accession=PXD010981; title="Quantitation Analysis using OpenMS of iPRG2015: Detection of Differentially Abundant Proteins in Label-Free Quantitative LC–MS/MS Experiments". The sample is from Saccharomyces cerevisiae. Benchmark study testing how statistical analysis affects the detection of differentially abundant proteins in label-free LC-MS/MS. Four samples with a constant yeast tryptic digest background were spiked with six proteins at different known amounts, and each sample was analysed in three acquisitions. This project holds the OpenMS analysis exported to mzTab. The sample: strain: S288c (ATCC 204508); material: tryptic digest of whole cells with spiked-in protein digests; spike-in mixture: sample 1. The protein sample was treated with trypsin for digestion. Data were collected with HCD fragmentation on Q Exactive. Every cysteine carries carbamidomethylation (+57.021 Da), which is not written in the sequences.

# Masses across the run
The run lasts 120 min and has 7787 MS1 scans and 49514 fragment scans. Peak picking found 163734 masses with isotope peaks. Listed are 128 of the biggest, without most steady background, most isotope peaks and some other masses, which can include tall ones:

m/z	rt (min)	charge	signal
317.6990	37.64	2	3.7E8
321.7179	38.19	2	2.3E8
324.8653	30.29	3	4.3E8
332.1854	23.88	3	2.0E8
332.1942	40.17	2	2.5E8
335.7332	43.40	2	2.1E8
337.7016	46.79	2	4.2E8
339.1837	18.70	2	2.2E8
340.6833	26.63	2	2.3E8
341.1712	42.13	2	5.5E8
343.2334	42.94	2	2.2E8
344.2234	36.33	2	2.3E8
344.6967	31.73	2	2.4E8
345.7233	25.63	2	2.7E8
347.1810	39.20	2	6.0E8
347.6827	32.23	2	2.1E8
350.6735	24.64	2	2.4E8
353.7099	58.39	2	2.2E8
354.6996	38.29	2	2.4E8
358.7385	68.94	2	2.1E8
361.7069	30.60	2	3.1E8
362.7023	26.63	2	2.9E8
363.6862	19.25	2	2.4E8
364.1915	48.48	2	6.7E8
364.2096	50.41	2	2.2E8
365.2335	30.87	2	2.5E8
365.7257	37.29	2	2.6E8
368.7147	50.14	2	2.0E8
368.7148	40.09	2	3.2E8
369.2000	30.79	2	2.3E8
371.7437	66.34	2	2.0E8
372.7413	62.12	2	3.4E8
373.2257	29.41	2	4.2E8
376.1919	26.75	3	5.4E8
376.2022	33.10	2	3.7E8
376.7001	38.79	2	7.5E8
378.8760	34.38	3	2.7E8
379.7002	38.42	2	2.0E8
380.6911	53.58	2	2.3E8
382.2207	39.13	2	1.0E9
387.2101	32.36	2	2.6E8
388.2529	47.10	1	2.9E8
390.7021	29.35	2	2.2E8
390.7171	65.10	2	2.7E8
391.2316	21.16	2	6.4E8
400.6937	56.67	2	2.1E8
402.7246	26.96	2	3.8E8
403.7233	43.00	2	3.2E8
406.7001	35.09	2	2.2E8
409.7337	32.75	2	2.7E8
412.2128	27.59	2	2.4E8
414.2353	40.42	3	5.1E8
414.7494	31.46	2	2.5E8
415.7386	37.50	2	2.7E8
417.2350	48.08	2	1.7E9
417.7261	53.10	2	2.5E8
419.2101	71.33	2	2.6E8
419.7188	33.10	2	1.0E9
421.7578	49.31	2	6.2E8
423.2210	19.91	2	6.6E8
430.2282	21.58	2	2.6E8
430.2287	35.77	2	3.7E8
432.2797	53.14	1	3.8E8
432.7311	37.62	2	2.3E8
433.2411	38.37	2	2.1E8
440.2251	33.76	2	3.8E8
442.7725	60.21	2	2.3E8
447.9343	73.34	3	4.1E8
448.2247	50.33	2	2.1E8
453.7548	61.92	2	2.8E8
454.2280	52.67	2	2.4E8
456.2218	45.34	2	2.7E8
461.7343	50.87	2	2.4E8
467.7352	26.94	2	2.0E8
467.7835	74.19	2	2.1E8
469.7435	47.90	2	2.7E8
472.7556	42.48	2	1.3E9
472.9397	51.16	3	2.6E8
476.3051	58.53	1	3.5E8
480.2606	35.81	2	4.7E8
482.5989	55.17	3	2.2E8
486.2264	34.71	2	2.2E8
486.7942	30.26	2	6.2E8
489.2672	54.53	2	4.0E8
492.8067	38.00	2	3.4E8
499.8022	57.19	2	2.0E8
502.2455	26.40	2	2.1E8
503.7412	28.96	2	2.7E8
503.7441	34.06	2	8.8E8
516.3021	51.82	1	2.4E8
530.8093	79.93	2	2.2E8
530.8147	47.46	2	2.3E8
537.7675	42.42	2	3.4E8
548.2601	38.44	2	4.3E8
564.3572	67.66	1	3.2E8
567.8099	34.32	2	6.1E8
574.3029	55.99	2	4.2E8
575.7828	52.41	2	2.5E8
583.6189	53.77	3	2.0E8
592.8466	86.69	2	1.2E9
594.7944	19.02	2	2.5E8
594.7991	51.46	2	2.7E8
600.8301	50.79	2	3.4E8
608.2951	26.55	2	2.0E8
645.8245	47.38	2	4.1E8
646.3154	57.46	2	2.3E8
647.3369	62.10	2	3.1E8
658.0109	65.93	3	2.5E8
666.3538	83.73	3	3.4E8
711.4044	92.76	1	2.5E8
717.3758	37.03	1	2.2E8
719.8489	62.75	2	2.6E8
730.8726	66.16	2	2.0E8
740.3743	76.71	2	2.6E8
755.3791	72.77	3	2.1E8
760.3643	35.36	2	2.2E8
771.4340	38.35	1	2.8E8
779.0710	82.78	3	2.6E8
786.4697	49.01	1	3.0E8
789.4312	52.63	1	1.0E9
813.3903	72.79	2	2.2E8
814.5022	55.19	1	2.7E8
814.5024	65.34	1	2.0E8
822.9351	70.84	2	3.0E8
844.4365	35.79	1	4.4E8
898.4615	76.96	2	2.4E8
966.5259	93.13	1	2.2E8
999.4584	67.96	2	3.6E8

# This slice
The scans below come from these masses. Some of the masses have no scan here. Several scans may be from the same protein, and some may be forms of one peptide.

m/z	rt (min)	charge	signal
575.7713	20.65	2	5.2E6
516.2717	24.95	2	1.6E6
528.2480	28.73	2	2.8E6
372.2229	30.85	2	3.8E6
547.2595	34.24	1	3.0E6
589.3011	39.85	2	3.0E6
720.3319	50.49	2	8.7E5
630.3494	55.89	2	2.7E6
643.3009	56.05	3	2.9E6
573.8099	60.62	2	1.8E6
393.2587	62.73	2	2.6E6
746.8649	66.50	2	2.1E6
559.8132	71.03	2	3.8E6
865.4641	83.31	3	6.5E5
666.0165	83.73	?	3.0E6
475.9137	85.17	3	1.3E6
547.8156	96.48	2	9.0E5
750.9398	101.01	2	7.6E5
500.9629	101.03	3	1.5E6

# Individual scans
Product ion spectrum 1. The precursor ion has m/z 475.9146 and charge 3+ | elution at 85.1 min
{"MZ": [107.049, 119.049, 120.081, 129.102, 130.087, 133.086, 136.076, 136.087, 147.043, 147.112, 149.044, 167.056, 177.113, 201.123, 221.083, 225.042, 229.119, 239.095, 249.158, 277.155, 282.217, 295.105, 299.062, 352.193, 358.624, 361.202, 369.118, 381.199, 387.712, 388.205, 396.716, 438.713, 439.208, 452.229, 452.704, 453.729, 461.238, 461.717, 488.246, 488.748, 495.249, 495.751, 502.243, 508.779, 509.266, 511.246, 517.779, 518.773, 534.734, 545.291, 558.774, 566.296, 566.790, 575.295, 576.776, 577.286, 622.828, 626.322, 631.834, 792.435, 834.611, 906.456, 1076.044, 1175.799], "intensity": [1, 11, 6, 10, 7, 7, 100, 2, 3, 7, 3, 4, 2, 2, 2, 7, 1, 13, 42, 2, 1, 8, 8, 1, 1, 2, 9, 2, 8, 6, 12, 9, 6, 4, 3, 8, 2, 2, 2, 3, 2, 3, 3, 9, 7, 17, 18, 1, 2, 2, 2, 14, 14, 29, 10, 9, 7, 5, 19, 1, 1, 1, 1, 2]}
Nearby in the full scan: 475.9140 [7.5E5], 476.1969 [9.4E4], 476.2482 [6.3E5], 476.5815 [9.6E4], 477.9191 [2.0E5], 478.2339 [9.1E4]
Putative peptide: YIDKNNSALYPK
Reliability: highly likely
Runners-up: -
From: Eisosome protein SEG2 (SEG2, P34250)
Annotated peaks: y1-H2O 129.102, y1-NH3 130.087, immonium Y 136.076, y1 147.112, internal ID-CO 201.123, internal ID 229.119, a2 249.158, b2 277.155, y7-H2O 2+ 387.712, y7-NH3 2+ 388.205, y7 2+ 396.716, y8 2+ 453.729, y9-H2O 2+ 508.779, y9-NH3 2+ 509.266, y9 2+ 517.779, y10-H2O 2+ 566.296, y10-NH3 2+ 566.790, y10 2+ 575.295, y11-H2O 2+ 622.828, y11 2+ 631.834, y7 792.435, y8 906.456

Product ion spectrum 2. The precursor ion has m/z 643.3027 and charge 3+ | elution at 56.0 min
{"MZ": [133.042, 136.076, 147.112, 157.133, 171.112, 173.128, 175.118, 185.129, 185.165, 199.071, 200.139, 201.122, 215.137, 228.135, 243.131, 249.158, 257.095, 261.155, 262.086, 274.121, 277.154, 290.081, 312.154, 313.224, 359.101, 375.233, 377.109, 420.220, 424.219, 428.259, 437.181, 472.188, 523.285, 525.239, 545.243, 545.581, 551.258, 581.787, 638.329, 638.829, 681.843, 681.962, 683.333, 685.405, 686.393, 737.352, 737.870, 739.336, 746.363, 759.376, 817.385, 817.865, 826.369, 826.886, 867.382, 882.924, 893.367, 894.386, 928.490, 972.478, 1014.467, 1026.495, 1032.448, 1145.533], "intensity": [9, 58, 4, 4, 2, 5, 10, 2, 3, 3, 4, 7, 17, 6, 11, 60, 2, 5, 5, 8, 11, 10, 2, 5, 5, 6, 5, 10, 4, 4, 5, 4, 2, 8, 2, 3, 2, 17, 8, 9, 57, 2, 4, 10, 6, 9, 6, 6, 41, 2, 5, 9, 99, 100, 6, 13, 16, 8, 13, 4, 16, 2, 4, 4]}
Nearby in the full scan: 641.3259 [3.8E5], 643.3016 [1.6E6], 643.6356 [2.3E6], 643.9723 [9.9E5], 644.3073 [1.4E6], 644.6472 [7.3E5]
Putative peptide: YLCESIIRPCSESASR
Reliability: almost certain
Runners-up: -
From: 5'-deoxynucleotidase YGK1 (YGK1, P53144)
Annotated peaks: immonium C(cam) 133.042, immonium Y 136.076, internal SI-CO 173.128, y1 175.118, internal SI 201.122, a2 249.158, internal CE-CO 262.086, internal LC 274.121, b2 277.154, internal CE 290.081, internal CES-H2O 359.101, internal CES 377.109, y4 420.220, b3 437.181, y9 2+ 525.239, y14 3+ 551.258, y10 2+ 581.787, y11 2+ 638.329, y11 2+ isotope 638.829, y12 2+ 681.843, y13-H2O 2+ 737.352, y13 2+ 746.363, y14-H2O 2+ 817.385, y14-NH3 2+ 817.865, y14 2+ 826.369, y15 2+ 882.924, y8 893.367, y9-NH3 1032.448, y10-NH3 1145.533

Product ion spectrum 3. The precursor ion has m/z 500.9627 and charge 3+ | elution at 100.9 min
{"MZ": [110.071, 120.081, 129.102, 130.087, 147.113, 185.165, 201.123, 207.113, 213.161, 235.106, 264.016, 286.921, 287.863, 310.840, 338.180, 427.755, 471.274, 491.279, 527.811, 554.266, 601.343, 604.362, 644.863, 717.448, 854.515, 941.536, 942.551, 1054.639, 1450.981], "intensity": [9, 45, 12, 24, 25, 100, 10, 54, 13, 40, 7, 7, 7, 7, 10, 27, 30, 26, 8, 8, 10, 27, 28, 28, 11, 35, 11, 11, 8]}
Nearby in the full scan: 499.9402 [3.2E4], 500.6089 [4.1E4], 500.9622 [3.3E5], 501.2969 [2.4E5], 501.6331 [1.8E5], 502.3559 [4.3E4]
Putative peptide: VLSFLSHLISSGIK
Reliability: almost certain
Runners-up: -
From: Hsp70 nucleotide exchange factor FES1 (FES1, P38260)
Annotated peaks: immonium H 110.071, immonium F 120.081, y1-H2O 129.102, y1-NH3 130.087, y1 147.113, a2 185.165, internal LS 201.123, internal SF-CO 207.113, b2 213.161, internal SF 235.106, internal LSH 338.180, y8 2+ 427.755, y9 2+ 471.274, y5 491.279, y10 2+ 527.811, y11 2+ 601.343, y6 604.362, y12 2+ 644.863, y7 717.448, y8 854.515, y9 941.536, y10 1054.639

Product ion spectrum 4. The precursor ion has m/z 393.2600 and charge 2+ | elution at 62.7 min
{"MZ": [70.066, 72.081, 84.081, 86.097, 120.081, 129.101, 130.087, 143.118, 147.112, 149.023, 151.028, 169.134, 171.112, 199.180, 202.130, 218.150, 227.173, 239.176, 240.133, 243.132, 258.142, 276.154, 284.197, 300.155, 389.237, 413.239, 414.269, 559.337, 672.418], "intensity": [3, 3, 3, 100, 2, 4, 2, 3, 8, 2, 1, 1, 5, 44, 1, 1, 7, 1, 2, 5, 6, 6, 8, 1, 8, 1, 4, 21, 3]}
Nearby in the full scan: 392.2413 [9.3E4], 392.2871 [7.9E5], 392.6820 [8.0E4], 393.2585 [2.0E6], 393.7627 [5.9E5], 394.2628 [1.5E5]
Putative peptide: LIGILEK
Reliability: almost certain
Runners-up: -
From: Superkiller protein 3 (SKI3, P17883)
Annotated peaks: immonium K-NH3 84.081, immonium L/I 86.097, y1-H2O 129.101, y1-NH3 130.087, internal IG-CO 143.118, y1 147.112, internal IG 171.112, a2 199.180, b2 227.173, internal LE 243.132, y2-H2O 258.142, y2 276.154, b3 284.197, y3 389.237, internal GILE 413.239, y5 559.337, y6 672.418

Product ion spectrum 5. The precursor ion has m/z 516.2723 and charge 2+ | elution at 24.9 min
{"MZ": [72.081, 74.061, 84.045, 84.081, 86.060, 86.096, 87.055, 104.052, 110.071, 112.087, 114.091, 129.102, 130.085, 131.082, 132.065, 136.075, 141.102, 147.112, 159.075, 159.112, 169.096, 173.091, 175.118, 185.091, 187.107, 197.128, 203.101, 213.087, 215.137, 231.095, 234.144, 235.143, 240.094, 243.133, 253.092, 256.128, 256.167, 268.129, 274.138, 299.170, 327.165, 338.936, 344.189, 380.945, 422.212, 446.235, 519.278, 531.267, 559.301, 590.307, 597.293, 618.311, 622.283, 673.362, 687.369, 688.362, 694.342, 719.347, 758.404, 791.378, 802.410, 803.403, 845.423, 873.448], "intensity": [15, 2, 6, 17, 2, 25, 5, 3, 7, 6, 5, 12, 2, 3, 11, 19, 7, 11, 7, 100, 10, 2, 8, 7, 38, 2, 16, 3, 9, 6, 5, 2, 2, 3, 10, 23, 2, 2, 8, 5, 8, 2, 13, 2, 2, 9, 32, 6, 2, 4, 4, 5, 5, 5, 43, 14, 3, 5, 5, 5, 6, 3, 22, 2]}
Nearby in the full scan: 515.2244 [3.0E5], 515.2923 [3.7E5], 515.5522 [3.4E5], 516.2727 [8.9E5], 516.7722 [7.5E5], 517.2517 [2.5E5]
Putative peptide: SVSAPAPSTSK
Reliability: almost certain
Runners-up: -
From: Polyphosphatidylinositol phosphatase INP53 (INP53, Q12271)
Annotated peaks: immonium V 72.081, immonium T 74.061, immonium K-NH3 84.081, y1-H2O 129.102, y1-NH3 130.085, internal SA-CO 131.082, y1 147.112, internal SA 159.075, a2 159.112, b2-H2O 169.096, internal PS 185.091, b2 187.107, y2 234.144, b3-H2O 256.128, b3 274.138, b4-H2O 327.165, y7 2+ 344.189, y5 519.278, y6 590.307, y7 687.369, y8 758.404, y9 845.423

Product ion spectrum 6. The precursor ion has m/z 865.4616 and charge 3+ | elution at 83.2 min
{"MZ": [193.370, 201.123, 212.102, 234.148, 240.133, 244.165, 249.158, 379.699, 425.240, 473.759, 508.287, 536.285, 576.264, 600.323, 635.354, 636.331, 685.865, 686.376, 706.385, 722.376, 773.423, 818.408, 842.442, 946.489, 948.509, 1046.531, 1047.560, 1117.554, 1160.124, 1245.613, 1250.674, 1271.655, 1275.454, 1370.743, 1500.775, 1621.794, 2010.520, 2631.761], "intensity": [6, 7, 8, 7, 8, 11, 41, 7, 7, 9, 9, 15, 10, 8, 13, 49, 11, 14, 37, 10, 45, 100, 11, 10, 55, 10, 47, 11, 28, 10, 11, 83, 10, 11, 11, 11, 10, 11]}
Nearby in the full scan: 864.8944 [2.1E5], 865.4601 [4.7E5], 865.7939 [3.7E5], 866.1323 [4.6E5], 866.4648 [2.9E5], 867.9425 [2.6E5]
Putative peptide: YIPGPNGLVAIEVPVEKPSNANTSK
Reliability: highly likely
Runners-up: -
From: Eisosome protein SEG1 (SEG1, Q04279)
Annotated peaks: internal PN 212.102, y2 234.148, a2 249.158, internal EVPV 425.240, y9 2+ 473.759, y12 2+ 636.331, y13 2+ 685.865, y8 818.408, y16 2+ 842.442, y9 946.489, y18 2+ 948.509, y12 1271.655, y13 1370.743

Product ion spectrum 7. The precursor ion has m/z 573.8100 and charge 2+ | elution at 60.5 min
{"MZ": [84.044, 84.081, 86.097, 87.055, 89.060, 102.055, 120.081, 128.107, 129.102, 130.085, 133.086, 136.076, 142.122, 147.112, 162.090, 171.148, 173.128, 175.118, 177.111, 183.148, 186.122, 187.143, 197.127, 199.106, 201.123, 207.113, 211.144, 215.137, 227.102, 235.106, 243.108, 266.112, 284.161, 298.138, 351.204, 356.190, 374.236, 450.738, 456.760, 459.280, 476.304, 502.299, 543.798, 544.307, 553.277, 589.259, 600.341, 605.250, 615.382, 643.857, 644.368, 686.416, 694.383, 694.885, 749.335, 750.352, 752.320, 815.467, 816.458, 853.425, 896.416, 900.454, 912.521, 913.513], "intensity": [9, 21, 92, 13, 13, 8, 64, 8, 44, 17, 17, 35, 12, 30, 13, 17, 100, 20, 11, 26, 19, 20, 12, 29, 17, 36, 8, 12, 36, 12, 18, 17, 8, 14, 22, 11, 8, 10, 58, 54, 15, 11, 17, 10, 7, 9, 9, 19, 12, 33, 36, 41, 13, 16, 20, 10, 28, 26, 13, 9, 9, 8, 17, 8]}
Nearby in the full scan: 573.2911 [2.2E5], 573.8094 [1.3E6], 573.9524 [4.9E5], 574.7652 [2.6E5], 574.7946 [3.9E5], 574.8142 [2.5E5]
Putative peptide: FSPEAIQNIK
Reliability: almost certain
Runners-up: -
From: Transgelin (SCP1, Q08873)
Annotated peaks: immonium E-H2O 84.044, immonium K-NH3 84.081, immonium L/I 86.097, immonium N 87.055, immonium E 102.055, immonium F 120.081, y1-H2O 129.102, y1-NH3 130.085, y1 147.112, a2 207.113, b2 235.106, internal PEA 298.138, internal IQN 356.190, y3 374.236, y8 2+ 456.760, y4 502.299, y5 615.382, y6 686.416, y7 815.467, y8 912.521

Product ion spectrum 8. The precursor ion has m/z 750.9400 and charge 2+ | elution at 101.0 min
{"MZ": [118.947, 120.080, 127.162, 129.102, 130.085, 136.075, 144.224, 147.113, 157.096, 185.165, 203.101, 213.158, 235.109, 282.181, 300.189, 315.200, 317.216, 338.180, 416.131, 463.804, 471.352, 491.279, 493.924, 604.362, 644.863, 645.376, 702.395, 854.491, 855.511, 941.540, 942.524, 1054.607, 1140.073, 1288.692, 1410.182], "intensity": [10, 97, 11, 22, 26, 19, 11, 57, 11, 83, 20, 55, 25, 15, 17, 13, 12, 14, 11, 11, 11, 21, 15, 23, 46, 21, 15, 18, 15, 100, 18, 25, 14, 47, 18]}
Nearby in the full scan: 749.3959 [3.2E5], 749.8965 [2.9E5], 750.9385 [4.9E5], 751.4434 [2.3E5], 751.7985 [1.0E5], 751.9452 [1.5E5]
The same neutral mass as scan 3, in a different charge state and at about the same time. The peaks in common include scan 3's b2, y1, y5, y6, y9 and y12 2+.
Putative peptide: VLSFLSHLISSGIK
Reliability: almost certain
Runners-up: -
From: Hsp70 nucleotide exchange factor FES1 (FES1, P38260)
Annotated peaks: immonium F 120.080, y1-H2O 129.102, y1-NH3 130.085, y1 147.113, a2 185.165, b2 213.158, b3-H2O 282.181, b3 300.189, y3 317.216, internal LSH 338.180, y5 491.279, y6 604.362, y12 2+ 644.863, y8 854.491, y9 941.540, y10 1054.607

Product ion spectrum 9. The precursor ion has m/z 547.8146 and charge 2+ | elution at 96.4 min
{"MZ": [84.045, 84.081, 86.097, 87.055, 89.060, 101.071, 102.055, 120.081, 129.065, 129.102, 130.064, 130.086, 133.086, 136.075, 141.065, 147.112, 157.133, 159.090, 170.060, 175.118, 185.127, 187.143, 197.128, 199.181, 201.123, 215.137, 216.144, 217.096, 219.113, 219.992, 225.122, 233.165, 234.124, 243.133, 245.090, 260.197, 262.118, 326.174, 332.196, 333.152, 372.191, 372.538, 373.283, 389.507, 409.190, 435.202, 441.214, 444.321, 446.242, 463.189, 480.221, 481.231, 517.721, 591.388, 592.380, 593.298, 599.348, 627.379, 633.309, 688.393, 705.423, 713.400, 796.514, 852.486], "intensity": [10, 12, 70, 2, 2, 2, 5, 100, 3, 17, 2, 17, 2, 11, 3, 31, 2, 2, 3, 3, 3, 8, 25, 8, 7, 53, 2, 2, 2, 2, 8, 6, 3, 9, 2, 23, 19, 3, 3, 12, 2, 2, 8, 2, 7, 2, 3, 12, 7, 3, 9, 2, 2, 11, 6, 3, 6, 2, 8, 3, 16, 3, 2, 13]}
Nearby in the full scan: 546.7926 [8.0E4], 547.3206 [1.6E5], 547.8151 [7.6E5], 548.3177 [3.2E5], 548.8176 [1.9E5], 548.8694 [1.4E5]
Putative peptide: ELFNFAIIK
Reliability: almost certain
Runners-up: -
From: Superkiller protein 3 (SKI3, P17883)
Annotated peaks: immonium E-H2O 84.045, immonium K-NH3 84.081, immonium L/I 86.097, immonium N 87.055, a1 102.055, immonium F 120.081, y1-H2O 129.102, y1-NH3 130.086, y1 147.112, internal AI-CO 157.133, internal AI 185.127, a2 215.137, internal FA 219.113, b2-H2O 225.122, internal FN-CO 234.124, b2 243.133, y2 260.197, internal FN 262.118, internal FAI 332.196, internal NFA 333.152, b3-H2O 372.191, y3 373.283, internal FNF 409.190, y4 444.321, internal NFAI 446.242, internal FNFA 480.221, y5 591.388, b5-H2O 633.309, y6-NH3 688.393, y6 705.423, y7 852.486

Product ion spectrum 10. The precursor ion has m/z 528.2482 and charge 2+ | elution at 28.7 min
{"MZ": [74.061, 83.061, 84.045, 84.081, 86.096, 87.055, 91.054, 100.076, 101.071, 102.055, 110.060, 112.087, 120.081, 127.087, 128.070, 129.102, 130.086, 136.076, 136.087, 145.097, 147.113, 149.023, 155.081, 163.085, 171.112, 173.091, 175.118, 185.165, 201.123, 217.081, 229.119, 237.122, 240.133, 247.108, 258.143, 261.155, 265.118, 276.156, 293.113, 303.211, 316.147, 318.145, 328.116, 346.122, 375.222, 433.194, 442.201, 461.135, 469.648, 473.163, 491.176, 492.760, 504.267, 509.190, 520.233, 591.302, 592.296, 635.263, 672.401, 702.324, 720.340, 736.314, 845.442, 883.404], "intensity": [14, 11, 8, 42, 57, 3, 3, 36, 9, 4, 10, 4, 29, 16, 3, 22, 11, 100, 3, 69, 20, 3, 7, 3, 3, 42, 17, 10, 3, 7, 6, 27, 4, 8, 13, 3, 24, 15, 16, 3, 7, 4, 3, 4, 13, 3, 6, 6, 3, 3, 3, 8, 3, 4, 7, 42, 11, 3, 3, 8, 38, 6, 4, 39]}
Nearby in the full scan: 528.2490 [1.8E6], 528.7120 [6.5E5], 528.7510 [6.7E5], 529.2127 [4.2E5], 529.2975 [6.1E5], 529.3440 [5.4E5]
Putative peptide: ATYESEVEK
Reliability: almost certain
Runners-up: -
From: Glycogen [starch] synthase isoform 1 (GSY1, P23337)
Annotated peaks: immonium T 74.061, immonium E-H2O 84.045, immonium K-NH3 84.081, immonium E 102.055, y1-H2O 129.102, y1-NH3 130.086, immonium Y 136.076, a2 145.097, y1 147.113, b2-H2O 155.081, b2 173.091, internal EV-CO 201.123, internal ES 217.081, internal EV 229.119, internal TY-CO 237.122, internal TY-H2O 247.108, y2-H2O 258.143, internal TY 265.118, y2 276.156, internal YE 293.113, b3-H2O 318.145, internal ESE-H2O 328.116, internal ESE 346.122, y3 375.222, y7-H2O 2+ 433.194, y7 2+ 442.201, y4 504.267, internal YESE 509.190, y5 591.302, y6-H2O 702.324, y6 720.340, y7 883.404

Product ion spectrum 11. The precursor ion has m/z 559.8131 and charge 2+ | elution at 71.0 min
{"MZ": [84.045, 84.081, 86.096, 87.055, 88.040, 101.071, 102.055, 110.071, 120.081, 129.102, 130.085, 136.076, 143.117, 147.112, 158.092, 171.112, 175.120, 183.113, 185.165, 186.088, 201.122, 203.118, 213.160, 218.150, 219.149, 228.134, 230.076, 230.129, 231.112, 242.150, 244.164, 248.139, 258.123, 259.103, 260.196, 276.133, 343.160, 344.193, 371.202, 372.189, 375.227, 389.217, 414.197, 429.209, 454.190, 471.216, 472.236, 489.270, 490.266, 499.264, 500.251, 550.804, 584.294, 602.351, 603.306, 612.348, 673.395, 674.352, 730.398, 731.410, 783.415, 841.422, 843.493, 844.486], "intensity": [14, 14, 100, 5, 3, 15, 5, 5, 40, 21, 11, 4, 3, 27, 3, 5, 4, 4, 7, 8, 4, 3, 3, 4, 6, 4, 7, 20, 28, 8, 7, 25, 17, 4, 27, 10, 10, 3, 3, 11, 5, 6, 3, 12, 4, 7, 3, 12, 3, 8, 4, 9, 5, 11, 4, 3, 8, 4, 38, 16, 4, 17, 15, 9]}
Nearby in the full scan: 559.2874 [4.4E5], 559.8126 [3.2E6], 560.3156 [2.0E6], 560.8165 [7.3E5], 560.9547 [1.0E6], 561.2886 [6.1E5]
Putative peptide: QFLGAINDIK
Reliability: almost certain
Runners-up: -
From: 5'-deoxynucleotidase YGK1 (YGK1, P53144)
Annotated peaks: immonium Q-NH3 84.045, immonium K-NH3 84.081, immonium L/I 86.096, immonium N 87.055, immonium D 88.040, a1 101.071, immonium F 120.081, y1-H2O 129.102, y1-NH3 130.085, internal LG-CO 143.117, y1 147.112, internal LG 171.112, internal IN 228.134, internal ND 230.076, internal LGA 242.150, a2 248.139, b2-H2O 258.123, b2-NH3 259.103, y2 260.196, b2 276.133, internal IND 343.160, b3-H2O 371.202, b3-NH3 372.189, y3 375.227, b3 389.217, internal AIND 414.197, b4-NH3 429.209, y4-NH3 472.236, y4 489.270, b5-H2O 499.264, b5-NH3 500.251, prec-H2O 2+ 550.804, y5 602.351, b6-H2O 612.348, y6 673.395, y7 730.398, b8-H2O 841.422, y8 843.493

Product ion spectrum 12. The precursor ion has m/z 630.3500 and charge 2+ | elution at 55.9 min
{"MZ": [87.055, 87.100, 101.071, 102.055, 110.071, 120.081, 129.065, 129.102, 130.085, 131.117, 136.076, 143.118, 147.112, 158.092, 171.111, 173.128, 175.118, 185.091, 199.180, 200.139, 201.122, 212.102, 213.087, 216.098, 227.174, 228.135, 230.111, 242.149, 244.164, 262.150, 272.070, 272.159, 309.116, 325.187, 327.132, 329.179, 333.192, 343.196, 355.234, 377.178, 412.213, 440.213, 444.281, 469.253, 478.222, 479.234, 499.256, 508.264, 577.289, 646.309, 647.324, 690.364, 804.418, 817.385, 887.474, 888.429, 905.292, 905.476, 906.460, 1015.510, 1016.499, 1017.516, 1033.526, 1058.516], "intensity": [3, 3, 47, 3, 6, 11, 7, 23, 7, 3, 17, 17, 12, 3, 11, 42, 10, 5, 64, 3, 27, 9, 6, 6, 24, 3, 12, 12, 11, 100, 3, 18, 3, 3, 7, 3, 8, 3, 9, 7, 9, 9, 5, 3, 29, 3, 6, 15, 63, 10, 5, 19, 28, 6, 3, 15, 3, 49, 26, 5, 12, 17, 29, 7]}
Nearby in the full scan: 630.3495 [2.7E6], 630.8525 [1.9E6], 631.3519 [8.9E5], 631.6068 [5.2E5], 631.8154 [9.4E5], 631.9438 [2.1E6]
Putative peptide: LLQTNIVTDSR
Reliability: almost certain
Runners-up: -
From: Transcriptional regulatory protein RXT2 (RXT2, P38255)
Annotated peaks: immonium N 87.055, immonium Q 101.071, y1-NH3 158.092, internal VT-CO 173.128, y1 175.118, a2 199.180, internal NI-CO 200.139, internal VT 201.122, internal QT-H2O 212.102, internal TN 216.098, b2 227.174, internal NI 228.135, internal QT 230.111, internal LQ 242.149, y2 262.150, internal LQT-H2O 325.187, internal TNI 329.179, internal LQT 343.196, b3 355.234, y3 377.178, y4 478.222, y9-H2O 2+ 508.264, y5 577.289, y7 804.418, y8-H2O 887.474, y8-NH3 888.429, y8 905.476, y9-H2O 1015.510, y9-NH3 1016.499, y9 1033.526

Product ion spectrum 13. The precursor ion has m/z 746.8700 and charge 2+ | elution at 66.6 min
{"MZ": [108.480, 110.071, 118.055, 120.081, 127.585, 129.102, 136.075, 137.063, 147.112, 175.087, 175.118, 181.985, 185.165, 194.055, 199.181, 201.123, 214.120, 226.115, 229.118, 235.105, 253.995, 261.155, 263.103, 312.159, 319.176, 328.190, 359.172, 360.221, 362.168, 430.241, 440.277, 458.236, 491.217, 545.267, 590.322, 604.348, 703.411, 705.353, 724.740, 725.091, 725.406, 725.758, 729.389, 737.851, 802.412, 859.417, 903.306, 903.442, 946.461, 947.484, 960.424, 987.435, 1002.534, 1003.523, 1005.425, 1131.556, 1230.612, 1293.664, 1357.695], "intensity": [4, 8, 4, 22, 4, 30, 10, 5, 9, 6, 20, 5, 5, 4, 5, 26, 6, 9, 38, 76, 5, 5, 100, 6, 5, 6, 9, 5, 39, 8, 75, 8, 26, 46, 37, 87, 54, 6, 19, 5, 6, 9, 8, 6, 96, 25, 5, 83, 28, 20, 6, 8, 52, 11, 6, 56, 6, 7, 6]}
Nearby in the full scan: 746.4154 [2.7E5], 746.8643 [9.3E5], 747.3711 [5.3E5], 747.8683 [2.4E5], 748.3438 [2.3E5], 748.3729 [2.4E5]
Putative peptide: DFVEVTPDNISTR
Reliability: highly likely
Runners-up: -
From: Small ribosomal subunit protein uS8m (MRPS8, Q03799)
Annotated peaks: immonium F 120.081, y1 175.118, internal VT 201.123, internal VE 229.118, a2 235.105, b2 263.103, b3 362.168, b4 491.217, y5 590.322, y6 705.353, prec-H2O 2+ 737.851, y7 802.412, y8 903.442, y9 1002.534, y10 1131.556, y11 1230.612

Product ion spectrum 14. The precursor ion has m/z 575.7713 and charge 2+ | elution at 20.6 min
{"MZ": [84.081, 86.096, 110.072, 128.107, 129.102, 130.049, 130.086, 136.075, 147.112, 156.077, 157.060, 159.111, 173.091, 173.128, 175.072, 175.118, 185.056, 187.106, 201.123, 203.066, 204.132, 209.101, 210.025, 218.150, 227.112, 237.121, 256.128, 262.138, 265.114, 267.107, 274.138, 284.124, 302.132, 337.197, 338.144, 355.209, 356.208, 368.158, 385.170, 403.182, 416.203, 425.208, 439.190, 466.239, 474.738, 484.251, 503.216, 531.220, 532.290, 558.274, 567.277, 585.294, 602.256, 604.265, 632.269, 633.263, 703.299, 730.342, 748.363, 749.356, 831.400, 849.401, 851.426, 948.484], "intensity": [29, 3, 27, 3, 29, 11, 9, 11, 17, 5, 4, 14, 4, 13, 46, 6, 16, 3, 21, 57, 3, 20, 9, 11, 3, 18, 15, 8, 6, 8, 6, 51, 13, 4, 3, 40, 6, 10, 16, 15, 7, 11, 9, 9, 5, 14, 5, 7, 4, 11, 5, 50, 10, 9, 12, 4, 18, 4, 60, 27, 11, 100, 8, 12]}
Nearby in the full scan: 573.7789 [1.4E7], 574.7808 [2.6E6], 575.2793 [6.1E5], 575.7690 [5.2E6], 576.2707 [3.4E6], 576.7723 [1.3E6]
Putative peptide: DSVTYTEHAK
Reliability: almost certain
Runners-up: -
From: Histone H4 (HHF1, P02309)
Annotated peaks: immonium K-NH3 84.081, immonium H 110.072, y1-H2O 129.102, y1-NH3 130.086, immonium Y 136.075, y1 147.112, internal SV-CO 159.111, a2 175.072, b2-H2O 185.056, internal SV 187.106, y2-NH3 201.123, b2 203.066, internal HA 209.101, y2 218.150, internal EH 267.107, a3 274.138, b3-H2O 284.124, b3 302.132, y3-H2O 337.197, internal EHA 338.144, y3 355.209, internal TEH 368.158, b4-H2O 385.170, b4 403.182, y7-H2O 2+ 416.203, y7 2+ 425.208, internal TEHA 439.190, y4-H2O 466.239, y8 2+ 474.738, y4 484.251, internal YTEH 531.220, y5 585.294, y6-H2O 730.342, y6 748.363, y7-H2O 831.400, y7 849.401, y8 948.484

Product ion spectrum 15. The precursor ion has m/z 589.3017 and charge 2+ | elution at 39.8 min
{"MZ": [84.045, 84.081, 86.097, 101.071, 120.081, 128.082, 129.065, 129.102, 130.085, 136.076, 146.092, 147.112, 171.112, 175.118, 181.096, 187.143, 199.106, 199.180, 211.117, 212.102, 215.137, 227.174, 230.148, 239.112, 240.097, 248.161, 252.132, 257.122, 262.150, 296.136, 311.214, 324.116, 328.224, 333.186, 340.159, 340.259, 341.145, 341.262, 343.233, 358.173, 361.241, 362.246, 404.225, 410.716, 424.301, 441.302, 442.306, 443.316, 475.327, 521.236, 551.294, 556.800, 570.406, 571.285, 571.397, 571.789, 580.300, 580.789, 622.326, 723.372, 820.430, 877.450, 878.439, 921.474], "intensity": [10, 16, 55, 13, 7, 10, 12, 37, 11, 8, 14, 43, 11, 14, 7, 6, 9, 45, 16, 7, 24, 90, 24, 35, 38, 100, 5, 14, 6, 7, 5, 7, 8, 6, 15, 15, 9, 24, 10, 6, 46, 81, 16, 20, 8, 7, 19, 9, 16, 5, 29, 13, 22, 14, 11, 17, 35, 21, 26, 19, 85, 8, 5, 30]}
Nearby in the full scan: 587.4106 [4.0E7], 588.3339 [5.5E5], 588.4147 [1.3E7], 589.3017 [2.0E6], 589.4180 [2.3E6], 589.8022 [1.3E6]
Putative peptide: QQTPTAFAASR
Reliability: almost certain
Runners-up: -
From: Polyphosphatidylinositol phosphatase INP53 (INP53, Q12271)
Annotated peaks: immonium Q-NH3 84.045, a1 101.071, immonium F 120.081, y1 175.118, b2-H2O 239.112, b2-NH3 240.097, b2 257.122, y2 262.150, y3 333.186, b3-H2O 340.159, b3-NH3 341.145, b3 358.173, y4 404.225, y8 2+ 410.716, y5 551.294, prec-H2O 2+ 580.300, prec-NH3 2+ 580.789, y6 622.326, y7 723.372, y8 820.430, y9 921.474

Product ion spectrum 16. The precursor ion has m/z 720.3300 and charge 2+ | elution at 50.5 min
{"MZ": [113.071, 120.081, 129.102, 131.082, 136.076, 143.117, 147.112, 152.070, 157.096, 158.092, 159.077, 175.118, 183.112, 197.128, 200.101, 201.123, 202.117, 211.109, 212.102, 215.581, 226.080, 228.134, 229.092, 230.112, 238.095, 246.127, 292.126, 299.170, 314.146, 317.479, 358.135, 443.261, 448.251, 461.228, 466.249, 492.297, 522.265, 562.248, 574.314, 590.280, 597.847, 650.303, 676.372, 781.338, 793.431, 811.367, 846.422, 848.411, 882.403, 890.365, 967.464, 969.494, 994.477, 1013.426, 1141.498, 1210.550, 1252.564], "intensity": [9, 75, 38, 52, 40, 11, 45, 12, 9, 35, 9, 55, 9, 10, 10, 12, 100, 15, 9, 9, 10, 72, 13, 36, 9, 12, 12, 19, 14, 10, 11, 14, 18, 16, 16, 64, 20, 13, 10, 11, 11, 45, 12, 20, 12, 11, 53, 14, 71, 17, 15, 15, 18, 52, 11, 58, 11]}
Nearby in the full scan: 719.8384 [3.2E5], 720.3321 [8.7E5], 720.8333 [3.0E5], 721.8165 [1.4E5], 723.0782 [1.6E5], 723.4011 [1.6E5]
Putative peptide: LNAQMTMSDSVSR
Reliability: almost certain
Runners-up: -
From: Eisosome protein SEG1 (SEG1, Q04279)
Annotated peaks: y1-NH3 158.092, y1 175.118, b2-NH3 211.109, b2 228.134, b3 299.170, internal NAQ 314.146, y4 448.251, y10-H2O 2+ 562.248, y6 650.303, y7 781.338, y8 882.403, y9 1013.426, y10 1141.498

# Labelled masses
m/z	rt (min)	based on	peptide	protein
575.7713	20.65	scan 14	DSVTYTEHAK	HHF1
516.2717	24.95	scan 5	SVSAPAPSTSK	INP53
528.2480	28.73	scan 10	ATYESEVEK	GSY1
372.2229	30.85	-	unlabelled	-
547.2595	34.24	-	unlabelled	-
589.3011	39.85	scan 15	QQTPTAFAASR	INP53
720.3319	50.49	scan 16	LNAQMTMSDSVSR	SEG1
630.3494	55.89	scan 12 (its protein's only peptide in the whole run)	LLQTNIVTDSR	RXT2 (rests on one peptide)
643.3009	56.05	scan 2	YLCESIIRPCSESASR	YGK1
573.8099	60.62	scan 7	FSPEAIQNIK	SCP1
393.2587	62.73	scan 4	LIGILEK	SKI3
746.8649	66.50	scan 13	DFVEVTPDNISTR	MRPS8
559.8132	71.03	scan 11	QFLGAINDIK	YGK1
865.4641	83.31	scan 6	YIPGPNGLVAIEVPVEKPSNANTSK	SEG1
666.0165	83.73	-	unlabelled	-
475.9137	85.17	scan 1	YIDKNNSALYPK	SEG2
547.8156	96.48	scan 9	ELFNFAIIK	SKI3
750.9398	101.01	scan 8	VLSFLSHLISSGIK	FES1
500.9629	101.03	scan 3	VLSFLSHLISSGIK	FES1

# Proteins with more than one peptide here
- Scans 2 and 11: 2 peptides of 5'-deoxynucleotidase YGK1 (YGK1, P53144). These scans cover residues 120-135 and 182-191 of its 215 residues.
- Scans 4 and 9: 2 peptides of Superkiller protein 3 (SKI3, P17883). These scans cover residues 1162-1168 and 1178-1186 of its 1432 residues.
- Scans 5 and 15: 2 peptides of Polyphosphatidylinositol phosphatase INP53 (INP53, Q12271). These scans cover residues 973-983 and 1059-1069 of its 1107 residues.
- Scans 6 and 16: 2 peptides of Eisosome protein SEG1 (SEG1, Q04279). These scans cover residues 186-210 and 619-631 of its 960 residues.